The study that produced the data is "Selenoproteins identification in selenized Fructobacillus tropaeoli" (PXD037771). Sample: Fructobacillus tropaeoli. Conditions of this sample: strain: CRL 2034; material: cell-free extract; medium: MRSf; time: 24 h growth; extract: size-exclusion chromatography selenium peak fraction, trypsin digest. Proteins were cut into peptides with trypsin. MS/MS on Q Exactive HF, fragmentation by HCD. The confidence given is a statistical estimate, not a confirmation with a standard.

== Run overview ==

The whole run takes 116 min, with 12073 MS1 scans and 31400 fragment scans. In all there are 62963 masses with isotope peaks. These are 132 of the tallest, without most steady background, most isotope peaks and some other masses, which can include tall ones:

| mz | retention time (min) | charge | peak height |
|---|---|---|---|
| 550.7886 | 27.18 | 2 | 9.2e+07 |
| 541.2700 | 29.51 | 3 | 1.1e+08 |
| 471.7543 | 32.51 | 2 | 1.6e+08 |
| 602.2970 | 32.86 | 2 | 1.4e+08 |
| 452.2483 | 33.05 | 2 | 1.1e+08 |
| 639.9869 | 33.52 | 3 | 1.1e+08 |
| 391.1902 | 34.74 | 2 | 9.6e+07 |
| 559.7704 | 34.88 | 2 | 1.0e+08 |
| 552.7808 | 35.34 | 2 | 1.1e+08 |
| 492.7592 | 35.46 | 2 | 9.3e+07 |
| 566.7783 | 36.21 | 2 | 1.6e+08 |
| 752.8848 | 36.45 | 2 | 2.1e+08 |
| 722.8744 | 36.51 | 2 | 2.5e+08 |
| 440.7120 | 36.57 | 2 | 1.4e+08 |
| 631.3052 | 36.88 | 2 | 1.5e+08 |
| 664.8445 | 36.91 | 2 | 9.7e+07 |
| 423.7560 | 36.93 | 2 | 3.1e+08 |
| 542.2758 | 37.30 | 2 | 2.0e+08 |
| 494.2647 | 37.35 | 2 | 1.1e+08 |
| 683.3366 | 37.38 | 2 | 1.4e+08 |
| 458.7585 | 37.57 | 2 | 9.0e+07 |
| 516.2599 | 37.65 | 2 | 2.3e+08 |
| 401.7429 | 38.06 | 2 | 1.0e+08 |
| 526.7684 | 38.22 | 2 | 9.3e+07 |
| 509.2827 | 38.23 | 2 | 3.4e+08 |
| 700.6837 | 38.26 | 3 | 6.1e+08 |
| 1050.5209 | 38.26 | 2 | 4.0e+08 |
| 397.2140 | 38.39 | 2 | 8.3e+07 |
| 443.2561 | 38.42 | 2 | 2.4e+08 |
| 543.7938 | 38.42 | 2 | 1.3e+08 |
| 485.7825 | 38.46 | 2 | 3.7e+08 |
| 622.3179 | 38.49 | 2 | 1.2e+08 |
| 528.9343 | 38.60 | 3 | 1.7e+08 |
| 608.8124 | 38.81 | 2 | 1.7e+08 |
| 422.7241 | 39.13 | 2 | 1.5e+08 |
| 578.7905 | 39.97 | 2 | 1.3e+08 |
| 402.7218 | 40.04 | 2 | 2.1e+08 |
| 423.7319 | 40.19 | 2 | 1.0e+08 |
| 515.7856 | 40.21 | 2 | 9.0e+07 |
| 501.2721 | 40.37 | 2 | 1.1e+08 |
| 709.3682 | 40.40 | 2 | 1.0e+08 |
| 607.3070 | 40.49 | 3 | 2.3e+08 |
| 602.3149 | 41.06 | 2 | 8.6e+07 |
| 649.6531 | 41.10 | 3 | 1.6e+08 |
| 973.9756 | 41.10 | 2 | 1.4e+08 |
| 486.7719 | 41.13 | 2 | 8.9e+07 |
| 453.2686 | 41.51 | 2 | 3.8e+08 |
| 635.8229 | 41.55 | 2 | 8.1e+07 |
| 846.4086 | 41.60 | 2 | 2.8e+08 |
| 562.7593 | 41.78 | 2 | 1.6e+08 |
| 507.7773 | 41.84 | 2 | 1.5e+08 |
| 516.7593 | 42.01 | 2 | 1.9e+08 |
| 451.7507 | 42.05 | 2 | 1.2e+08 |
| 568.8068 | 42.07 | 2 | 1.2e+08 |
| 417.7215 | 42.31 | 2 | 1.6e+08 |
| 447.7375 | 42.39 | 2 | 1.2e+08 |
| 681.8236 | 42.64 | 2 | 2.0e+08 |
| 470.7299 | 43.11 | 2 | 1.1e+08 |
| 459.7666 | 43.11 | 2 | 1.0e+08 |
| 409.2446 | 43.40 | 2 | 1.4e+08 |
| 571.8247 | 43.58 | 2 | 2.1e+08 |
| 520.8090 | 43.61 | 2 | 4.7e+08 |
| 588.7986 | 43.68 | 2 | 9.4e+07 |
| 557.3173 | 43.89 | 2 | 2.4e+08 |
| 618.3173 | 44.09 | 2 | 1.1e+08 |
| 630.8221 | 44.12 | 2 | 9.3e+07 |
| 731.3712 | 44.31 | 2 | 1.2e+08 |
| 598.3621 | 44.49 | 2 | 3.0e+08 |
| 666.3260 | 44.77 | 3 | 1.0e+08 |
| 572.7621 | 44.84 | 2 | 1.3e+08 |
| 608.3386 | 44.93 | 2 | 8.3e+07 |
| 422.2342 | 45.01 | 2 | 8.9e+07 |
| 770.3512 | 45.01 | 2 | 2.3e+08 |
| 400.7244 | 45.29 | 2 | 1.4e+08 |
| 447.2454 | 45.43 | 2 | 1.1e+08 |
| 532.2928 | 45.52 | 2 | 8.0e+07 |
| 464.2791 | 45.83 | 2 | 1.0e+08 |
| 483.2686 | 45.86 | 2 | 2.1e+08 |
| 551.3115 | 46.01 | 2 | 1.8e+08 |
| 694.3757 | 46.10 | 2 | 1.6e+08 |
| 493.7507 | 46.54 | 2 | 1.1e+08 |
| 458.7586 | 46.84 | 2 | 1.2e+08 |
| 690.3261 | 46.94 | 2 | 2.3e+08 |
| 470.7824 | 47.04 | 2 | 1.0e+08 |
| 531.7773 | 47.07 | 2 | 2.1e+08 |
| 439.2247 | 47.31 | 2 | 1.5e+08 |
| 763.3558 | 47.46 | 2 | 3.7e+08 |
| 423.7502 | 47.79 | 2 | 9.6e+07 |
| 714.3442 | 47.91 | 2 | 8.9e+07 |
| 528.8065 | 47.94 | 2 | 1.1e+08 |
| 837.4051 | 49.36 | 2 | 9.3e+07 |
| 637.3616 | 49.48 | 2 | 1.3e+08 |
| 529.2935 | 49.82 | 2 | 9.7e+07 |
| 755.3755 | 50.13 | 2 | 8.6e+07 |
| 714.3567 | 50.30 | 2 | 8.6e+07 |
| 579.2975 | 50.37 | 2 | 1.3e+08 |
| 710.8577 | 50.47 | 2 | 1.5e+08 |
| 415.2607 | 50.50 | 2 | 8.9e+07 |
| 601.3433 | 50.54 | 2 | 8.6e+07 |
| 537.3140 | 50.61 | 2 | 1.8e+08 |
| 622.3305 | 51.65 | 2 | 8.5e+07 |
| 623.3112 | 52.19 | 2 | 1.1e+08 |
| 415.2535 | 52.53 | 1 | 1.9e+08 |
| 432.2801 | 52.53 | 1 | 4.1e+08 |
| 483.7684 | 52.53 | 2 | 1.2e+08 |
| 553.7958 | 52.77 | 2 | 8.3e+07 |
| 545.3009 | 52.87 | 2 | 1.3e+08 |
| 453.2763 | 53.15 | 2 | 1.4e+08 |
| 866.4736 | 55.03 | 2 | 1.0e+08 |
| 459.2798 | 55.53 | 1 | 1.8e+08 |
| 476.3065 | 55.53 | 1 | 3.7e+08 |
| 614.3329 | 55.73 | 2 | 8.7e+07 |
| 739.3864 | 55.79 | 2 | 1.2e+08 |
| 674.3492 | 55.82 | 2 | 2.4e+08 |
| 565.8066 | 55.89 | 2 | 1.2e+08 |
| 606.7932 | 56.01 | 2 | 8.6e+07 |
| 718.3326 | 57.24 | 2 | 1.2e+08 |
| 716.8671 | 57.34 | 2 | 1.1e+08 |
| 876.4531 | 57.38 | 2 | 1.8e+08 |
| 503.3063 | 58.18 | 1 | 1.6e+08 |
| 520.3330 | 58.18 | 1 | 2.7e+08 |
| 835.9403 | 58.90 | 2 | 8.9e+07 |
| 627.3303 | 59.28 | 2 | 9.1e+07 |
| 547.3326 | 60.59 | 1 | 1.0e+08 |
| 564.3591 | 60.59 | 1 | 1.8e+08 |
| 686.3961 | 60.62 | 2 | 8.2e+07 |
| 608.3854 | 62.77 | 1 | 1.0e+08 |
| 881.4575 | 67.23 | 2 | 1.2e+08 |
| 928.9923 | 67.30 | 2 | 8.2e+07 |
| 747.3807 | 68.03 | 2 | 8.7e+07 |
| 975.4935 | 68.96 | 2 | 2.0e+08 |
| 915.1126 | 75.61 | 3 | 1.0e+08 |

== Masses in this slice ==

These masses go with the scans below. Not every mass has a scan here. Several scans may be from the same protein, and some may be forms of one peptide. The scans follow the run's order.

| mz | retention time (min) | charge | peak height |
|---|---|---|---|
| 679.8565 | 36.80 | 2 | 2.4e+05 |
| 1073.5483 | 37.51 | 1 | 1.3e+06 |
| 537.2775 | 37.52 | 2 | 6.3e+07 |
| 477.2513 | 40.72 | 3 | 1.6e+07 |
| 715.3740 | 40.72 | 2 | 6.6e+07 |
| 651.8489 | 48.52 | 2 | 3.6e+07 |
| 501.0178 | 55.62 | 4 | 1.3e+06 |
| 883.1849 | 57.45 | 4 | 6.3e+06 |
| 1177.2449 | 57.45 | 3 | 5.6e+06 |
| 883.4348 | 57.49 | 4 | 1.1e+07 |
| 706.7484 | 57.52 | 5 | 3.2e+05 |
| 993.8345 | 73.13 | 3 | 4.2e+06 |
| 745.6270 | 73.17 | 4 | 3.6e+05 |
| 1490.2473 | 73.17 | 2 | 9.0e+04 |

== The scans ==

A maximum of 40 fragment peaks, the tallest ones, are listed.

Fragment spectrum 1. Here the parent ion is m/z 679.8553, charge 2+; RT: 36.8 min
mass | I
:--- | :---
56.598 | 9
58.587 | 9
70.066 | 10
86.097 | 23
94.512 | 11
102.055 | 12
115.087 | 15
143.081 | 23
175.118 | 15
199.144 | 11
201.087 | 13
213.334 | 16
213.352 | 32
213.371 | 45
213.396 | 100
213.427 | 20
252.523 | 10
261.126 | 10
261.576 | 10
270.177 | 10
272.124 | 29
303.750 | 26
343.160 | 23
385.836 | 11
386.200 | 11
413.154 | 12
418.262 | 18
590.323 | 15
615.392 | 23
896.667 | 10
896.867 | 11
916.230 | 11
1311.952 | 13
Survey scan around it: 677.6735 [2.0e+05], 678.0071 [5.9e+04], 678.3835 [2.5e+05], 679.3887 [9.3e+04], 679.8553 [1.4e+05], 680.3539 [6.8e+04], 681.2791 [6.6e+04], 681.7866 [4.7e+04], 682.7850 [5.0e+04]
First choice: AAEAAINQAATTAR
Conf.: fair
Also possible: none
Source protein: Exopolysaccharide export protein/domain GumC/Wzc1 (GumC) (R53137_KAKDMLNK_00104, A0ABN9YNG7), if the peptide is right
Fragment assignments: y1 +R (175.118); y6 (590.323); b2 +AA (143.081); b3 +E (272.124); b4 +A (343.160); a2 (115.087); immonium L/I (86.097); immonium E (102.055)

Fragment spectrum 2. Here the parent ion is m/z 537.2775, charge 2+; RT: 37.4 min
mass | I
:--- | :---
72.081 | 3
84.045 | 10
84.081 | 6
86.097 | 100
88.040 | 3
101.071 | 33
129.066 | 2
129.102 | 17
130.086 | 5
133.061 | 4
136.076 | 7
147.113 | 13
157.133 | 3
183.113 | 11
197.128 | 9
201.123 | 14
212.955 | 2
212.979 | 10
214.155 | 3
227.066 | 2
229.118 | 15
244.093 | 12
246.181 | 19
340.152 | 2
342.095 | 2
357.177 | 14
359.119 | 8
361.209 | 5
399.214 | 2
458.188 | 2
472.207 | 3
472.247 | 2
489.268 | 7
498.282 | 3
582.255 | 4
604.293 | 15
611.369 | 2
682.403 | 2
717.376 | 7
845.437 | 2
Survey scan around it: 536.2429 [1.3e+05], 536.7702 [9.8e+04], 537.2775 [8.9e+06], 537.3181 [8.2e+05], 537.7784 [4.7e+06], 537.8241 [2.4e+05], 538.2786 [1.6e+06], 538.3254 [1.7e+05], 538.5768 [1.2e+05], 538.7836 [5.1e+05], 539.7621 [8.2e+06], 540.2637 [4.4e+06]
First choice: LDQIDQDVK
Conf.: firm
Also possible: none
Source protein: Exopolysaccharide export protein/domain GumC/Wzc1 (GumC) (R53137_KAKDMLNK_00104, A0ABN9YNG7)
Fragment assignments: y1 +K (147.113); y2 +V (246.181); y3 +D (361.209); y4 +Q (489.268); y5 +D (604.293); y6 +I (717.376); y7 +Q (845.437); b2 +LD (229.118); b3 +Q (357.177); y1-H2O (129.102); y1-NH3 (130.086); b3-NH3 (340.152); a2 (201.123); int(DQ) (244.093); int(DQD) (359.119); int(DQDV) (458.188); int(DQID) (472.207); immonium V (72.081); immonium Q-NH3 (84.045); immonium K-NH3 (84.081); immonium L/I (86.097); immonium D (88.040); immonium Q (101.071)

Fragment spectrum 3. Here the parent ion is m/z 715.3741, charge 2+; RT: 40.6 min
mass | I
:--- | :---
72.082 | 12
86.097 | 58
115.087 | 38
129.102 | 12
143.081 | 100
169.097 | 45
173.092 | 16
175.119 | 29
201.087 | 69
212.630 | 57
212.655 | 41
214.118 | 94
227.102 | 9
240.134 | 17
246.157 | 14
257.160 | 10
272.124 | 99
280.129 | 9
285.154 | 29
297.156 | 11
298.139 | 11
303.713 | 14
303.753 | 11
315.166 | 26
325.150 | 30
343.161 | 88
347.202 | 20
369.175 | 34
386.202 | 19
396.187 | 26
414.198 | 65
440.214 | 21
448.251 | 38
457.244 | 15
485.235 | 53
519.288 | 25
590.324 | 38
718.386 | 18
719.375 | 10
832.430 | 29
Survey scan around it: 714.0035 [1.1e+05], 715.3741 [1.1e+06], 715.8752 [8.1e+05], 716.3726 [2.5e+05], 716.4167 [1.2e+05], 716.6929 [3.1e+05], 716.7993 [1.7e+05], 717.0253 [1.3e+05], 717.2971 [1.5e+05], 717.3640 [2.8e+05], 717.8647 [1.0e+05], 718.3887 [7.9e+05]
First choice: AAAEAAINQAATTAR
Conf.: firm
Also possible: none
Source protein: Exopolysaccharide export protein/domain GumC/Wzc1 (GumC) (R53137_KAKDMLNK_00104, A0ABN9YNG7)
Fragment assignments: y1 +R (175.119); y2 +A (246.157); y3 +T (347.202); y4 +T (448.251); y5 +A (519.288); y6 +A (590.324); y7 +Q (718.386); y8 +N (832.430); b2 +AA (143.081); b3 +A (214.118); b4 +E (343.161); b5 +A (414.198); b6 +A (485.235); b4-H2O (325.150); b5-H2O (396.187); a2 (115.087); a4 (315.166); a5 (386.202); a6 (457.244); int(AT) (173.092); int(AE) (201.087); int(AAE) (272.124); immonium L/I (86.097)

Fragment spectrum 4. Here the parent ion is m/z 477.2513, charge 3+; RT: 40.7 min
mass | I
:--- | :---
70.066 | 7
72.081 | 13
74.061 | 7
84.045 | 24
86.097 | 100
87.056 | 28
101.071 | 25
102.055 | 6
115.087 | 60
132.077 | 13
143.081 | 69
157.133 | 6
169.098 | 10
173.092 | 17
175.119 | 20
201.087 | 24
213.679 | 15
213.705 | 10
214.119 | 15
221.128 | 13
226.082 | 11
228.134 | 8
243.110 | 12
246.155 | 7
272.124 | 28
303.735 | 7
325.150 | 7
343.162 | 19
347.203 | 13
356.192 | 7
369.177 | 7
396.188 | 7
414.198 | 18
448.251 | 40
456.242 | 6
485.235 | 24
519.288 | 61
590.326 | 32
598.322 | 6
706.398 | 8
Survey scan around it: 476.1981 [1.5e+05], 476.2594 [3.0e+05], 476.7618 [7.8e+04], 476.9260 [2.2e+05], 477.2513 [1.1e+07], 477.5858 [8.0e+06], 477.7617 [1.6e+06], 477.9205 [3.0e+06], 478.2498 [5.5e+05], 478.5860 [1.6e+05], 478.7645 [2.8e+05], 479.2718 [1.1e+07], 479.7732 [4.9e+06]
The same neutral mass as scan 3, at another charge and at about the same time. Recurring here: that scan's b5, b6, y1, y2, y3, y4, y5 and y6.
First choice: AAAEAAINQAATTAR
Conf.: firm
Also possible: none
Source protein: Exopolysaccharide export protein/domain GumC/Wzc1 (GumC) (R53137_KAKDMLNK_00104, A0ABN9YNG7)
Fragment assignments: y1 +R (175.119); y2 +A (246.155); y3 +T (347.203); y4 +T (448.251); y5 +A (519.288); y6 +A (590.326); b2 +AA (143.081); b3 +A (214.119); b4 +E (343.162); b5 +A (414.198); b6 +A (485.235); b7 +I (598.322); b4-H2O (325.150); b5-H2O (396.188); a2 (115.087); int(AT) (173.092); int(AE) (201.087); int(IN) (228.134); int(NQ) (243.110); int(AAE) (272.124); int(INQ) (356.192); immonium T (74.061); immonium E-H2O (84.045); immonium L/I (86.097); immonium N (87.056); immonium Q (101.071); immonium E (102.055)

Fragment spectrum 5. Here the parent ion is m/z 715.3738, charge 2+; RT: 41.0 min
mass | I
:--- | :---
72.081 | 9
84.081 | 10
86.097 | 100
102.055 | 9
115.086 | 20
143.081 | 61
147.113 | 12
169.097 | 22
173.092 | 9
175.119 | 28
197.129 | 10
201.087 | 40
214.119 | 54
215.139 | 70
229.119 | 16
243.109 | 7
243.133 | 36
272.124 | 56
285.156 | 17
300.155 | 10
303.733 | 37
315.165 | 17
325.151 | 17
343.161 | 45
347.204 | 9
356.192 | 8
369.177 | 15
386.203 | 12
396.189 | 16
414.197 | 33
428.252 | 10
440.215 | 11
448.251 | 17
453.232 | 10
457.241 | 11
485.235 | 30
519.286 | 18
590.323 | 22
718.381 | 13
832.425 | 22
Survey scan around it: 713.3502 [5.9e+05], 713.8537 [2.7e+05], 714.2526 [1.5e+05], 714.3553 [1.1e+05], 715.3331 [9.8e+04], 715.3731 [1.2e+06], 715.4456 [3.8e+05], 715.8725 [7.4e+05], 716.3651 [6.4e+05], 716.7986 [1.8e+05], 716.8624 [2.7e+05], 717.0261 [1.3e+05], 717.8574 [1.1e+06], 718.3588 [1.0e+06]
Same precursor as scan 3 and at about the same time. Shared peaks include that scan's b6, y1, y3, y4, y5, y6, y7 and y8.
First choice: AAAEAAINQAATTAR
Conf.: firm
Also possible: none
Source protein: Exopolysaccharide export protein/domain GumC/Wzc1 (GumC) (R53137_KAKDMLNK_00104, A0ABN9YNG7)
Fragment assignments: y1 +R (175.119); y3 +TA (347.204); y4 +T (448.251); y5 +A (519.286); y6 +A (590.323); y7 +Q (718.381); y8 +N (832.425); b2 +AA (143.081); b3 +A (214.119); b4 +E (343.161); b5 +A (414.197); b6 +A (485.235); b4-H2O (325.151); b5-H2O (396.189); a2 (115.086); a4 (315.165); a5 (386.203); a6 (457.241); int(AT) (173.092); int(AE) (201.087); int(NQ) (243.109); int(AAE) (272.124); int(INQ) (356.192); immonium L/I (86.097); immonium E (102.055)

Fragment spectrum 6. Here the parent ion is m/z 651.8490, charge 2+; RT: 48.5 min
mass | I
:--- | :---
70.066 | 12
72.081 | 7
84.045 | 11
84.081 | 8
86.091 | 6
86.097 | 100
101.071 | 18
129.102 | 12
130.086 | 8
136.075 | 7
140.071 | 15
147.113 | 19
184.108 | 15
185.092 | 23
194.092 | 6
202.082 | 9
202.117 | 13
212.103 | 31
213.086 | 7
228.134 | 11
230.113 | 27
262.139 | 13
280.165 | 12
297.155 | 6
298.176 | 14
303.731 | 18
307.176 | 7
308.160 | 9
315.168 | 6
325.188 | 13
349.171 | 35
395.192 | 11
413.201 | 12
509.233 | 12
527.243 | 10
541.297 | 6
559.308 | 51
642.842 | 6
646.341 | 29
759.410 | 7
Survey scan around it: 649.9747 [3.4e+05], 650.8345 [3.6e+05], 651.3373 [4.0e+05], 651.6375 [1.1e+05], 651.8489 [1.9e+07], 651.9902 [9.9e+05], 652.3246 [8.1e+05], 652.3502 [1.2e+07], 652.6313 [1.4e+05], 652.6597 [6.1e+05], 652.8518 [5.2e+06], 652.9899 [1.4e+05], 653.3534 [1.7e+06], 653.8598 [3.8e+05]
First choice: QTINSLSPLSDK
Conf.: firm
Also possible: none
Source protein: Exopolysaccharide export protein/domain GumC/Wzc1 (GumC) (R53137_KAKDMLNK_00104, A0ABN9YNG7)
Fragment assignments: y1 +K (147.113); y2 +D (262.139); y3 +S (349.171); y5 +PL (559.308); y6 +S (646.341); b2 +QT (230.113); y1-H2O (129.102); y1-NH3 (130.086); y5-H2O (541.297); b2-H2O (212.103); b2-NH3 (213.086); b3-H2O (325.188); b5-NH3 (527.243); a1 (101.071); a2 (202.117); prec-H2O²⁺ (642.842); int(SP) (185.092); int(NS) (202.082); int(IN) (228.134); int(LSP-H2O) (280.165); int(INS-H2O) (297.155); int(LSP) (298.176); int(INS) (315.168); int(PLSD) (413.201); immonium P (70.066); immonium Q-NH3 (84.045); immonium K-NH3 (84.081); immonium L/I (86.097)

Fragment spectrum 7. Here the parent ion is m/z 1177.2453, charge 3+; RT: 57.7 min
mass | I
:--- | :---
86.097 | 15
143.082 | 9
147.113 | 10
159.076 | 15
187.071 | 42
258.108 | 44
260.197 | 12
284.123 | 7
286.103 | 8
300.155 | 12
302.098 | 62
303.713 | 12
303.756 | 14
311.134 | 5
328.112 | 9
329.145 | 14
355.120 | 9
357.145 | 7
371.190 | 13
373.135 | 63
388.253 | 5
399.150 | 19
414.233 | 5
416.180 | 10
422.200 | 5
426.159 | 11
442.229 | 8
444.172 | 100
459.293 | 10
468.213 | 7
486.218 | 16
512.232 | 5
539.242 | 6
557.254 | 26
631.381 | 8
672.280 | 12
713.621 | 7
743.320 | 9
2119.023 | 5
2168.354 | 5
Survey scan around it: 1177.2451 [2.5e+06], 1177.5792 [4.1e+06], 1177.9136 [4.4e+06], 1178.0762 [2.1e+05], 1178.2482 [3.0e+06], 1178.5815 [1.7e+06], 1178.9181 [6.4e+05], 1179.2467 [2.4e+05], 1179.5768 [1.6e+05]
First choice: DADAALDAATNNQGFTAAQSAGTTAITNHVTAAQLK
Conf.: good
Also possible: none
Source protein: Exopolysaccharide export protein/domain GumC/Wzc1 (GumC) (R53137_KAKDMLNK_00104, A0ABN9YNG7)
Fragment assignments: y1 +K (147.113); y2 +L (260.197); y3 +Q (388.253); y4 +A (459.293); y6 +TA (631.381); b2 +DA (187.071); b3 +D (302.098); b4 +A (373.135); b5 +A (444.172); b6 +L (557.254); b7 +D (672.280); b8 +A (743.320); b4-H2O (355.120); b5-H2O (426.159); b6-H2O (539.242); a2 (159.076); a5 (416.180); int(AA) (143.082); int(ADA) (258.108); int(ALD) (300.155); int(ADAA) (329.145); int(DAAL) (371.190); immonium L/I (86.097)

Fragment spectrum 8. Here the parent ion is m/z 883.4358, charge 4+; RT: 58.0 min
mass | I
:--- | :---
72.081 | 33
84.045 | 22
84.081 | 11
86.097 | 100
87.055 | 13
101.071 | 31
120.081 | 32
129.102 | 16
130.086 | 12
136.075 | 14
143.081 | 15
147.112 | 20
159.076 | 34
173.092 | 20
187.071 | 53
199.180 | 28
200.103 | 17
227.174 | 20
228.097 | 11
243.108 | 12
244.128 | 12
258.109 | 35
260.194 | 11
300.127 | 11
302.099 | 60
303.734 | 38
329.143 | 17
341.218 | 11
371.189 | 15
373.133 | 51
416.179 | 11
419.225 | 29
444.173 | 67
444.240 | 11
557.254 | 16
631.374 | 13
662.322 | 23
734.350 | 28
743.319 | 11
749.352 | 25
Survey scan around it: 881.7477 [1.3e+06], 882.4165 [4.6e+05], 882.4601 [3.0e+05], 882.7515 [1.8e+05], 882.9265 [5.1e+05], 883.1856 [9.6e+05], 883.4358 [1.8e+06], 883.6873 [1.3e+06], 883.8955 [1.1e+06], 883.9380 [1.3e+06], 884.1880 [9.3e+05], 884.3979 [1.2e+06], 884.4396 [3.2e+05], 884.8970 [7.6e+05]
First choice: DADAALDAATNNQGFTAAQSAGTTAITNHVTAAQLK as its M+1 isotope
Conf.: good
Also possible: none
Source protein: Exopolysaccharide export protein/domain GumC/Wzc1 (GumC) (R53137_KAKDMLNK_00104, A0ABN9YNG7)
Fragment assignments: y1 +K (147.112); y2 +L (260.194); y6 (631.374); b2 +DA (187.071); b3 +D (302.099); b4 +A (373.133); b5 +A (444.173); b6 +L (557.254); b8 +DA (743.319); y1-H2O (129.102); y1-NH3 (130.086); a2 (159.076); int(AA) (143.081); int(AT) (173.092); int(AQ) (200.103); int(NQ) (243.108); int(AAT) (244.128); int(ADA) (258.109); int(NQG) (300.127); int(ADAA) (329.143); int(DAAL) (371.189); immonium V (72.081); immonium Q-NH3 (84.045); immonium K-NH3 (84.081); immonium L/I (86.097); immonium N (87.055); immonium Q (101.071); immonium F (120.081)

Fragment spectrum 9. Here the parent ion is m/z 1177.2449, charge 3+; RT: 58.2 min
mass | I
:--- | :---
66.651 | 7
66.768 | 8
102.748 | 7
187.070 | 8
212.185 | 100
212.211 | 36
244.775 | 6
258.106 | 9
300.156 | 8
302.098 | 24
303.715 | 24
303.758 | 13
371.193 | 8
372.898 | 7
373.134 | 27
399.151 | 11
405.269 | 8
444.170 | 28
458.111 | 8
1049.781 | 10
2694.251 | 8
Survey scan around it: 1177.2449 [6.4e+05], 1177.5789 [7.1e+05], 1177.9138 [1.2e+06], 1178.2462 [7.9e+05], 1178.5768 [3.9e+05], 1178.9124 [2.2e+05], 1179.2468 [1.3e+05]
The same precursor as scan 7 and at about the same time. Shared peaks include that scan's b2, b3, b4 and b5.
First choice: DADAALDAATNNQGFTAAQSAGTTAITNHVTAAQLK
Conf.: tentative
Also possible: none
Source protein: Exopolysaccharide export protein/domain GumC/Wzc1 (GumC) (R53137_KAKDMLNK_00104, A0ABN9YNG7), if the peptide is right
Fragment assignments: b2 +DA (187.070); b3 +D (302.098); b4 +A (373.134); b5 +A (444.170); int(ADA) (258.106); int(ALD) (300.156); int(DAAL) (371.193)

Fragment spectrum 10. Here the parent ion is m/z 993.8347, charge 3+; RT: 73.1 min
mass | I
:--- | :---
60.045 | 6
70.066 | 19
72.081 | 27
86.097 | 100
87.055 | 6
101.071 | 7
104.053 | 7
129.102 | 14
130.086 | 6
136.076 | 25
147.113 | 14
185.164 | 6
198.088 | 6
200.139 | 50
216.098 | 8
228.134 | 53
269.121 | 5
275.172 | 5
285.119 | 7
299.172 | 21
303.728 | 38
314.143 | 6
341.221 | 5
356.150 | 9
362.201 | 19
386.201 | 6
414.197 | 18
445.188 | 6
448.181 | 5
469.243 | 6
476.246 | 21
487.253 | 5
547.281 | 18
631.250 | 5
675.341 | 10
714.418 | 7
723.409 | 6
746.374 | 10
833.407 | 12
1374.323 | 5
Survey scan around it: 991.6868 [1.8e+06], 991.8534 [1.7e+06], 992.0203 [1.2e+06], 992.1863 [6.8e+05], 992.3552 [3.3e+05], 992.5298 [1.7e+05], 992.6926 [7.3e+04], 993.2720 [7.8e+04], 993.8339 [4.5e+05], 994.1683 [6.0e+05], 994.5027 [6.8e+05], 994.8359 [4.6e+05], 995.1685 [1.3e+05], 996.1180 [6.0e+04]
First choice: NLADMQNALYSGASAINLVSLSAQANSQK
Conf.: good
Also possible: none
Source protein: Exopolysaccharide export protein/domain GumC/Wzc1 (GumC) (R53137_KAKDMLNK_00104, A0ABN9YNG7)
Fragment assignments: y1 +K (147.113); y2 +Q (275.172); y3 +S (362.201); y4 +N (476.246); y5 +A (547.281); y6 +Q (675.341); y7 +A (746.374); y8 +S (833.407); b2 +NL (228.134); b3 +A (299.172); b4 +D (414.197); y1-H2O (129.102); y1-NH3 (130.086); a1 (87.055); a2 (200.139); a4 (386.201); int(SQ-H2O) (198.088); int(SQ) (216.098); int(QNA) (314.143); int(MQNA) (445.188); immonium S (60.045); immonium V (72.081); immonium L/I (86.097); immonium Q (101.071); immonium M (104.053); immonium Y (136.076)

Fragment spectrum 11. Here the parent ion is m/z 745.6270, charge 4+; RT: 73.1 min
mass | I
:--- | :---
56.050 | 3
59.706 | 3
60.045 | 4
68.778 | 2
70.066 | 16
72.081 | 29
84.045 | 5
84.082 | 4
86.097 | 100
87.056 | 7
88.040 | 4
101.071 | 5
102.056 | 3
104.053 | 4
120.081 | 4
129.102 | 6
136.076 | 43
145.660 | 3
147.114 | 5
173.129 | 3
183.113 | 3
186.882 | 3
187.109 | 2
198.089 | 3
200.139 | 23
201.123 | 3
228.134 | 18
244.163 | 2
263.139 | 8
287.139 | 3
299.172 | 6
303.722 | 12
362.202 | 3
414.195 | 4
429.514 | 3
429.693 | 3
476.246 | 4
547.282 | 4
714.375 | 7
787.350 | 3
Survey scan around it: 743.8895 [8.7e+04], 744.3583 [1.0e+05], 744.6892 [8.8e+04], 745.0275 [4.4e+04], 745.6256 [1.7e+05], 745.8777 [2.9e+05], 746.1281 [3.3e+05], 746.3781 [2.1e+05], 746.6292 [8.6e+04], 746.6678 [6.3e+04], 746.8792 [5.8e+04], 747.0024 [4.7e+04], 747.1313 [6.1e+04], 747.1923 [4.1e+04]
The same neutral mass as scan 10, in a different charge state and at about the same time. The peaks in common include that scan's b2, b3, b4, y1, y3, y4 and y5.
First choice: NLADMQNALYSGASAINLVSLSAQANSQK
Conf.: good
Also possible: none
Source protein: Exopolysaccharide export protein/domain GumC/Wzc1 (GumC) (R53137_KAKDMLNK_00104, A0ABN9YNG7)
Fragment assignments: y1 +K (147.114); y3 +SQ (362.202); y4 +N (476.246); y5 +A (547.282); b2 +NL (228.134); b3 +A (299.172); b4 +D (414.195); b7 +MQN (787.350); y1-H2O (129.102); a1 (87.056); a2 (200.139); int(SL-CO) (173.129); int(SL-H2O) (183.113); int(VS) (187.109); int(SL) (201.123); immonium S (60.045); immonium V (72.081); immonium Q-NH3 (84.045); immonium K-NH3 (84.082); immonium L/I (86.097); immonium D (88.040); immonium Q (101.071); immonium M (104.053); immonium Y (136.076)

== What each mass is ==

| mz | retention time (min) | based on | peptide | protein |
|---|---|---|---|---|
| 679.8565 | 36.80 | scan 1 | AAEAAINQAATTAR (uncertain) | Exopolysaccharide export protein/domain GumC/Wzc1 (GumC) (A0ABN9YNG7), if the peptide is right |
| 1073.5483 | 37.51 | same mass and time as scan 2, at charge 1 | LDQIDQDVK | Exopolysaccharide export protein/domain GumC/Wzc1 (GumC) (A0ABN9YNG7) |
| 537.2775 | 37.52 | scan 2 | LDQIDQDVK | Exopolysaccharide export protein/domain GumC/Wzc1 (GumC) (A0ABN9YNG7) |
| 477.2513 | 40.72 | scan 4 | AAAEAAINQAATTAR | Exopolysaccharide export protein/domain GumC/Wzc1 (GumC) (A0ABN9YNG7) |
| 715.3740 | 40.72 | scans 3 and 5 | AAAEAAINQAATTAR | Exopolysaccharide export protein/domain GumC/Wzc1 (GumC) (A0ABN9YNG7) |
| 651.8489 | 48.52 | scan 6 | QTINSLSPLSDK | Exopolysaccharide export protein/domain GumC/Wzc1 (GumC) (A0ABN9YNG7) |
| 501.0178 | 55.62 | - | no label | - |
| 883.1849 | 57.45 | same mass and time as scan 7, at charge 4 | DADAALDAATNNQGFTAAQSAGTTAITNHVTAAQLK | Exopolysaccharide export protein/domain GumC/Wzc1 (GumC) (A0ABN9YNG7) |
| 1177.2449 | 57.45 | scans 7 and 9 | DADAALDAATNNQGFTAAQSAGTTAITNHVTAAQLK | Exopolysaccharide export protein/domain GumC/Wzc1 (GumC) (A0ABN9YNG7) |
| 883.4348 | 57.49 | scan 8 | DADAALDAATNNQGFTAAQSAGTTAITNHVTAAQLK as its M+1 isotope | Exopolysaccharide export protein/domain GumC/Wzc1 (GumC) (A0ABN9YNG7) |
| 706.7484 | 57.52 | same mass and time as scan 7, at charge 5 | DADAALDAATNNQGFTAAQSAGTTAITNHVTAAQLK | Exopolysaccharide export protein/domain GumC/Wzc1 (GumC) (A0ABN9YNG7) |
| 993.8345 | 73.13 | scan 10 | NLADMQNALYSGASAINLVSLSAQANSQK | Exopolysaccharide export protein/domain GumC/Wzc1 (GumC) (A0ABN9YNG7) |
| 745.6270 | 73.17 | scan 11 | NLADMQNALYSGASAINLVSLSAQANSQK | Exopolysaccharide export protein/domain GumC/Wzc1 (GumC) (A0ABN9YNG7) |
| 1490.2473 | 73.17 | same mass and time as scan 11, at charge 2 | NLADMQNALYSGASAINLVSLSAQANSQK | Exopolysaccharide export protein/domain GumC/Wzc1 (GumC) (A0ABN9YNG7) |

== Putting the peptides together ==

- Scans 2, 3, 4, 5, 6, 7, 8, 10 and 11: 5 peptides of Exopolysaccharide export protein/domain GumC/Wzc1 (GumC) (R53137_KAKDMLNK_00104, A0ABN9YNG7). These scans cover residues 2071-2099, 2106-2132 and 2136-2180 of its 5165 residues. Scans 1 and 9 may belong here too.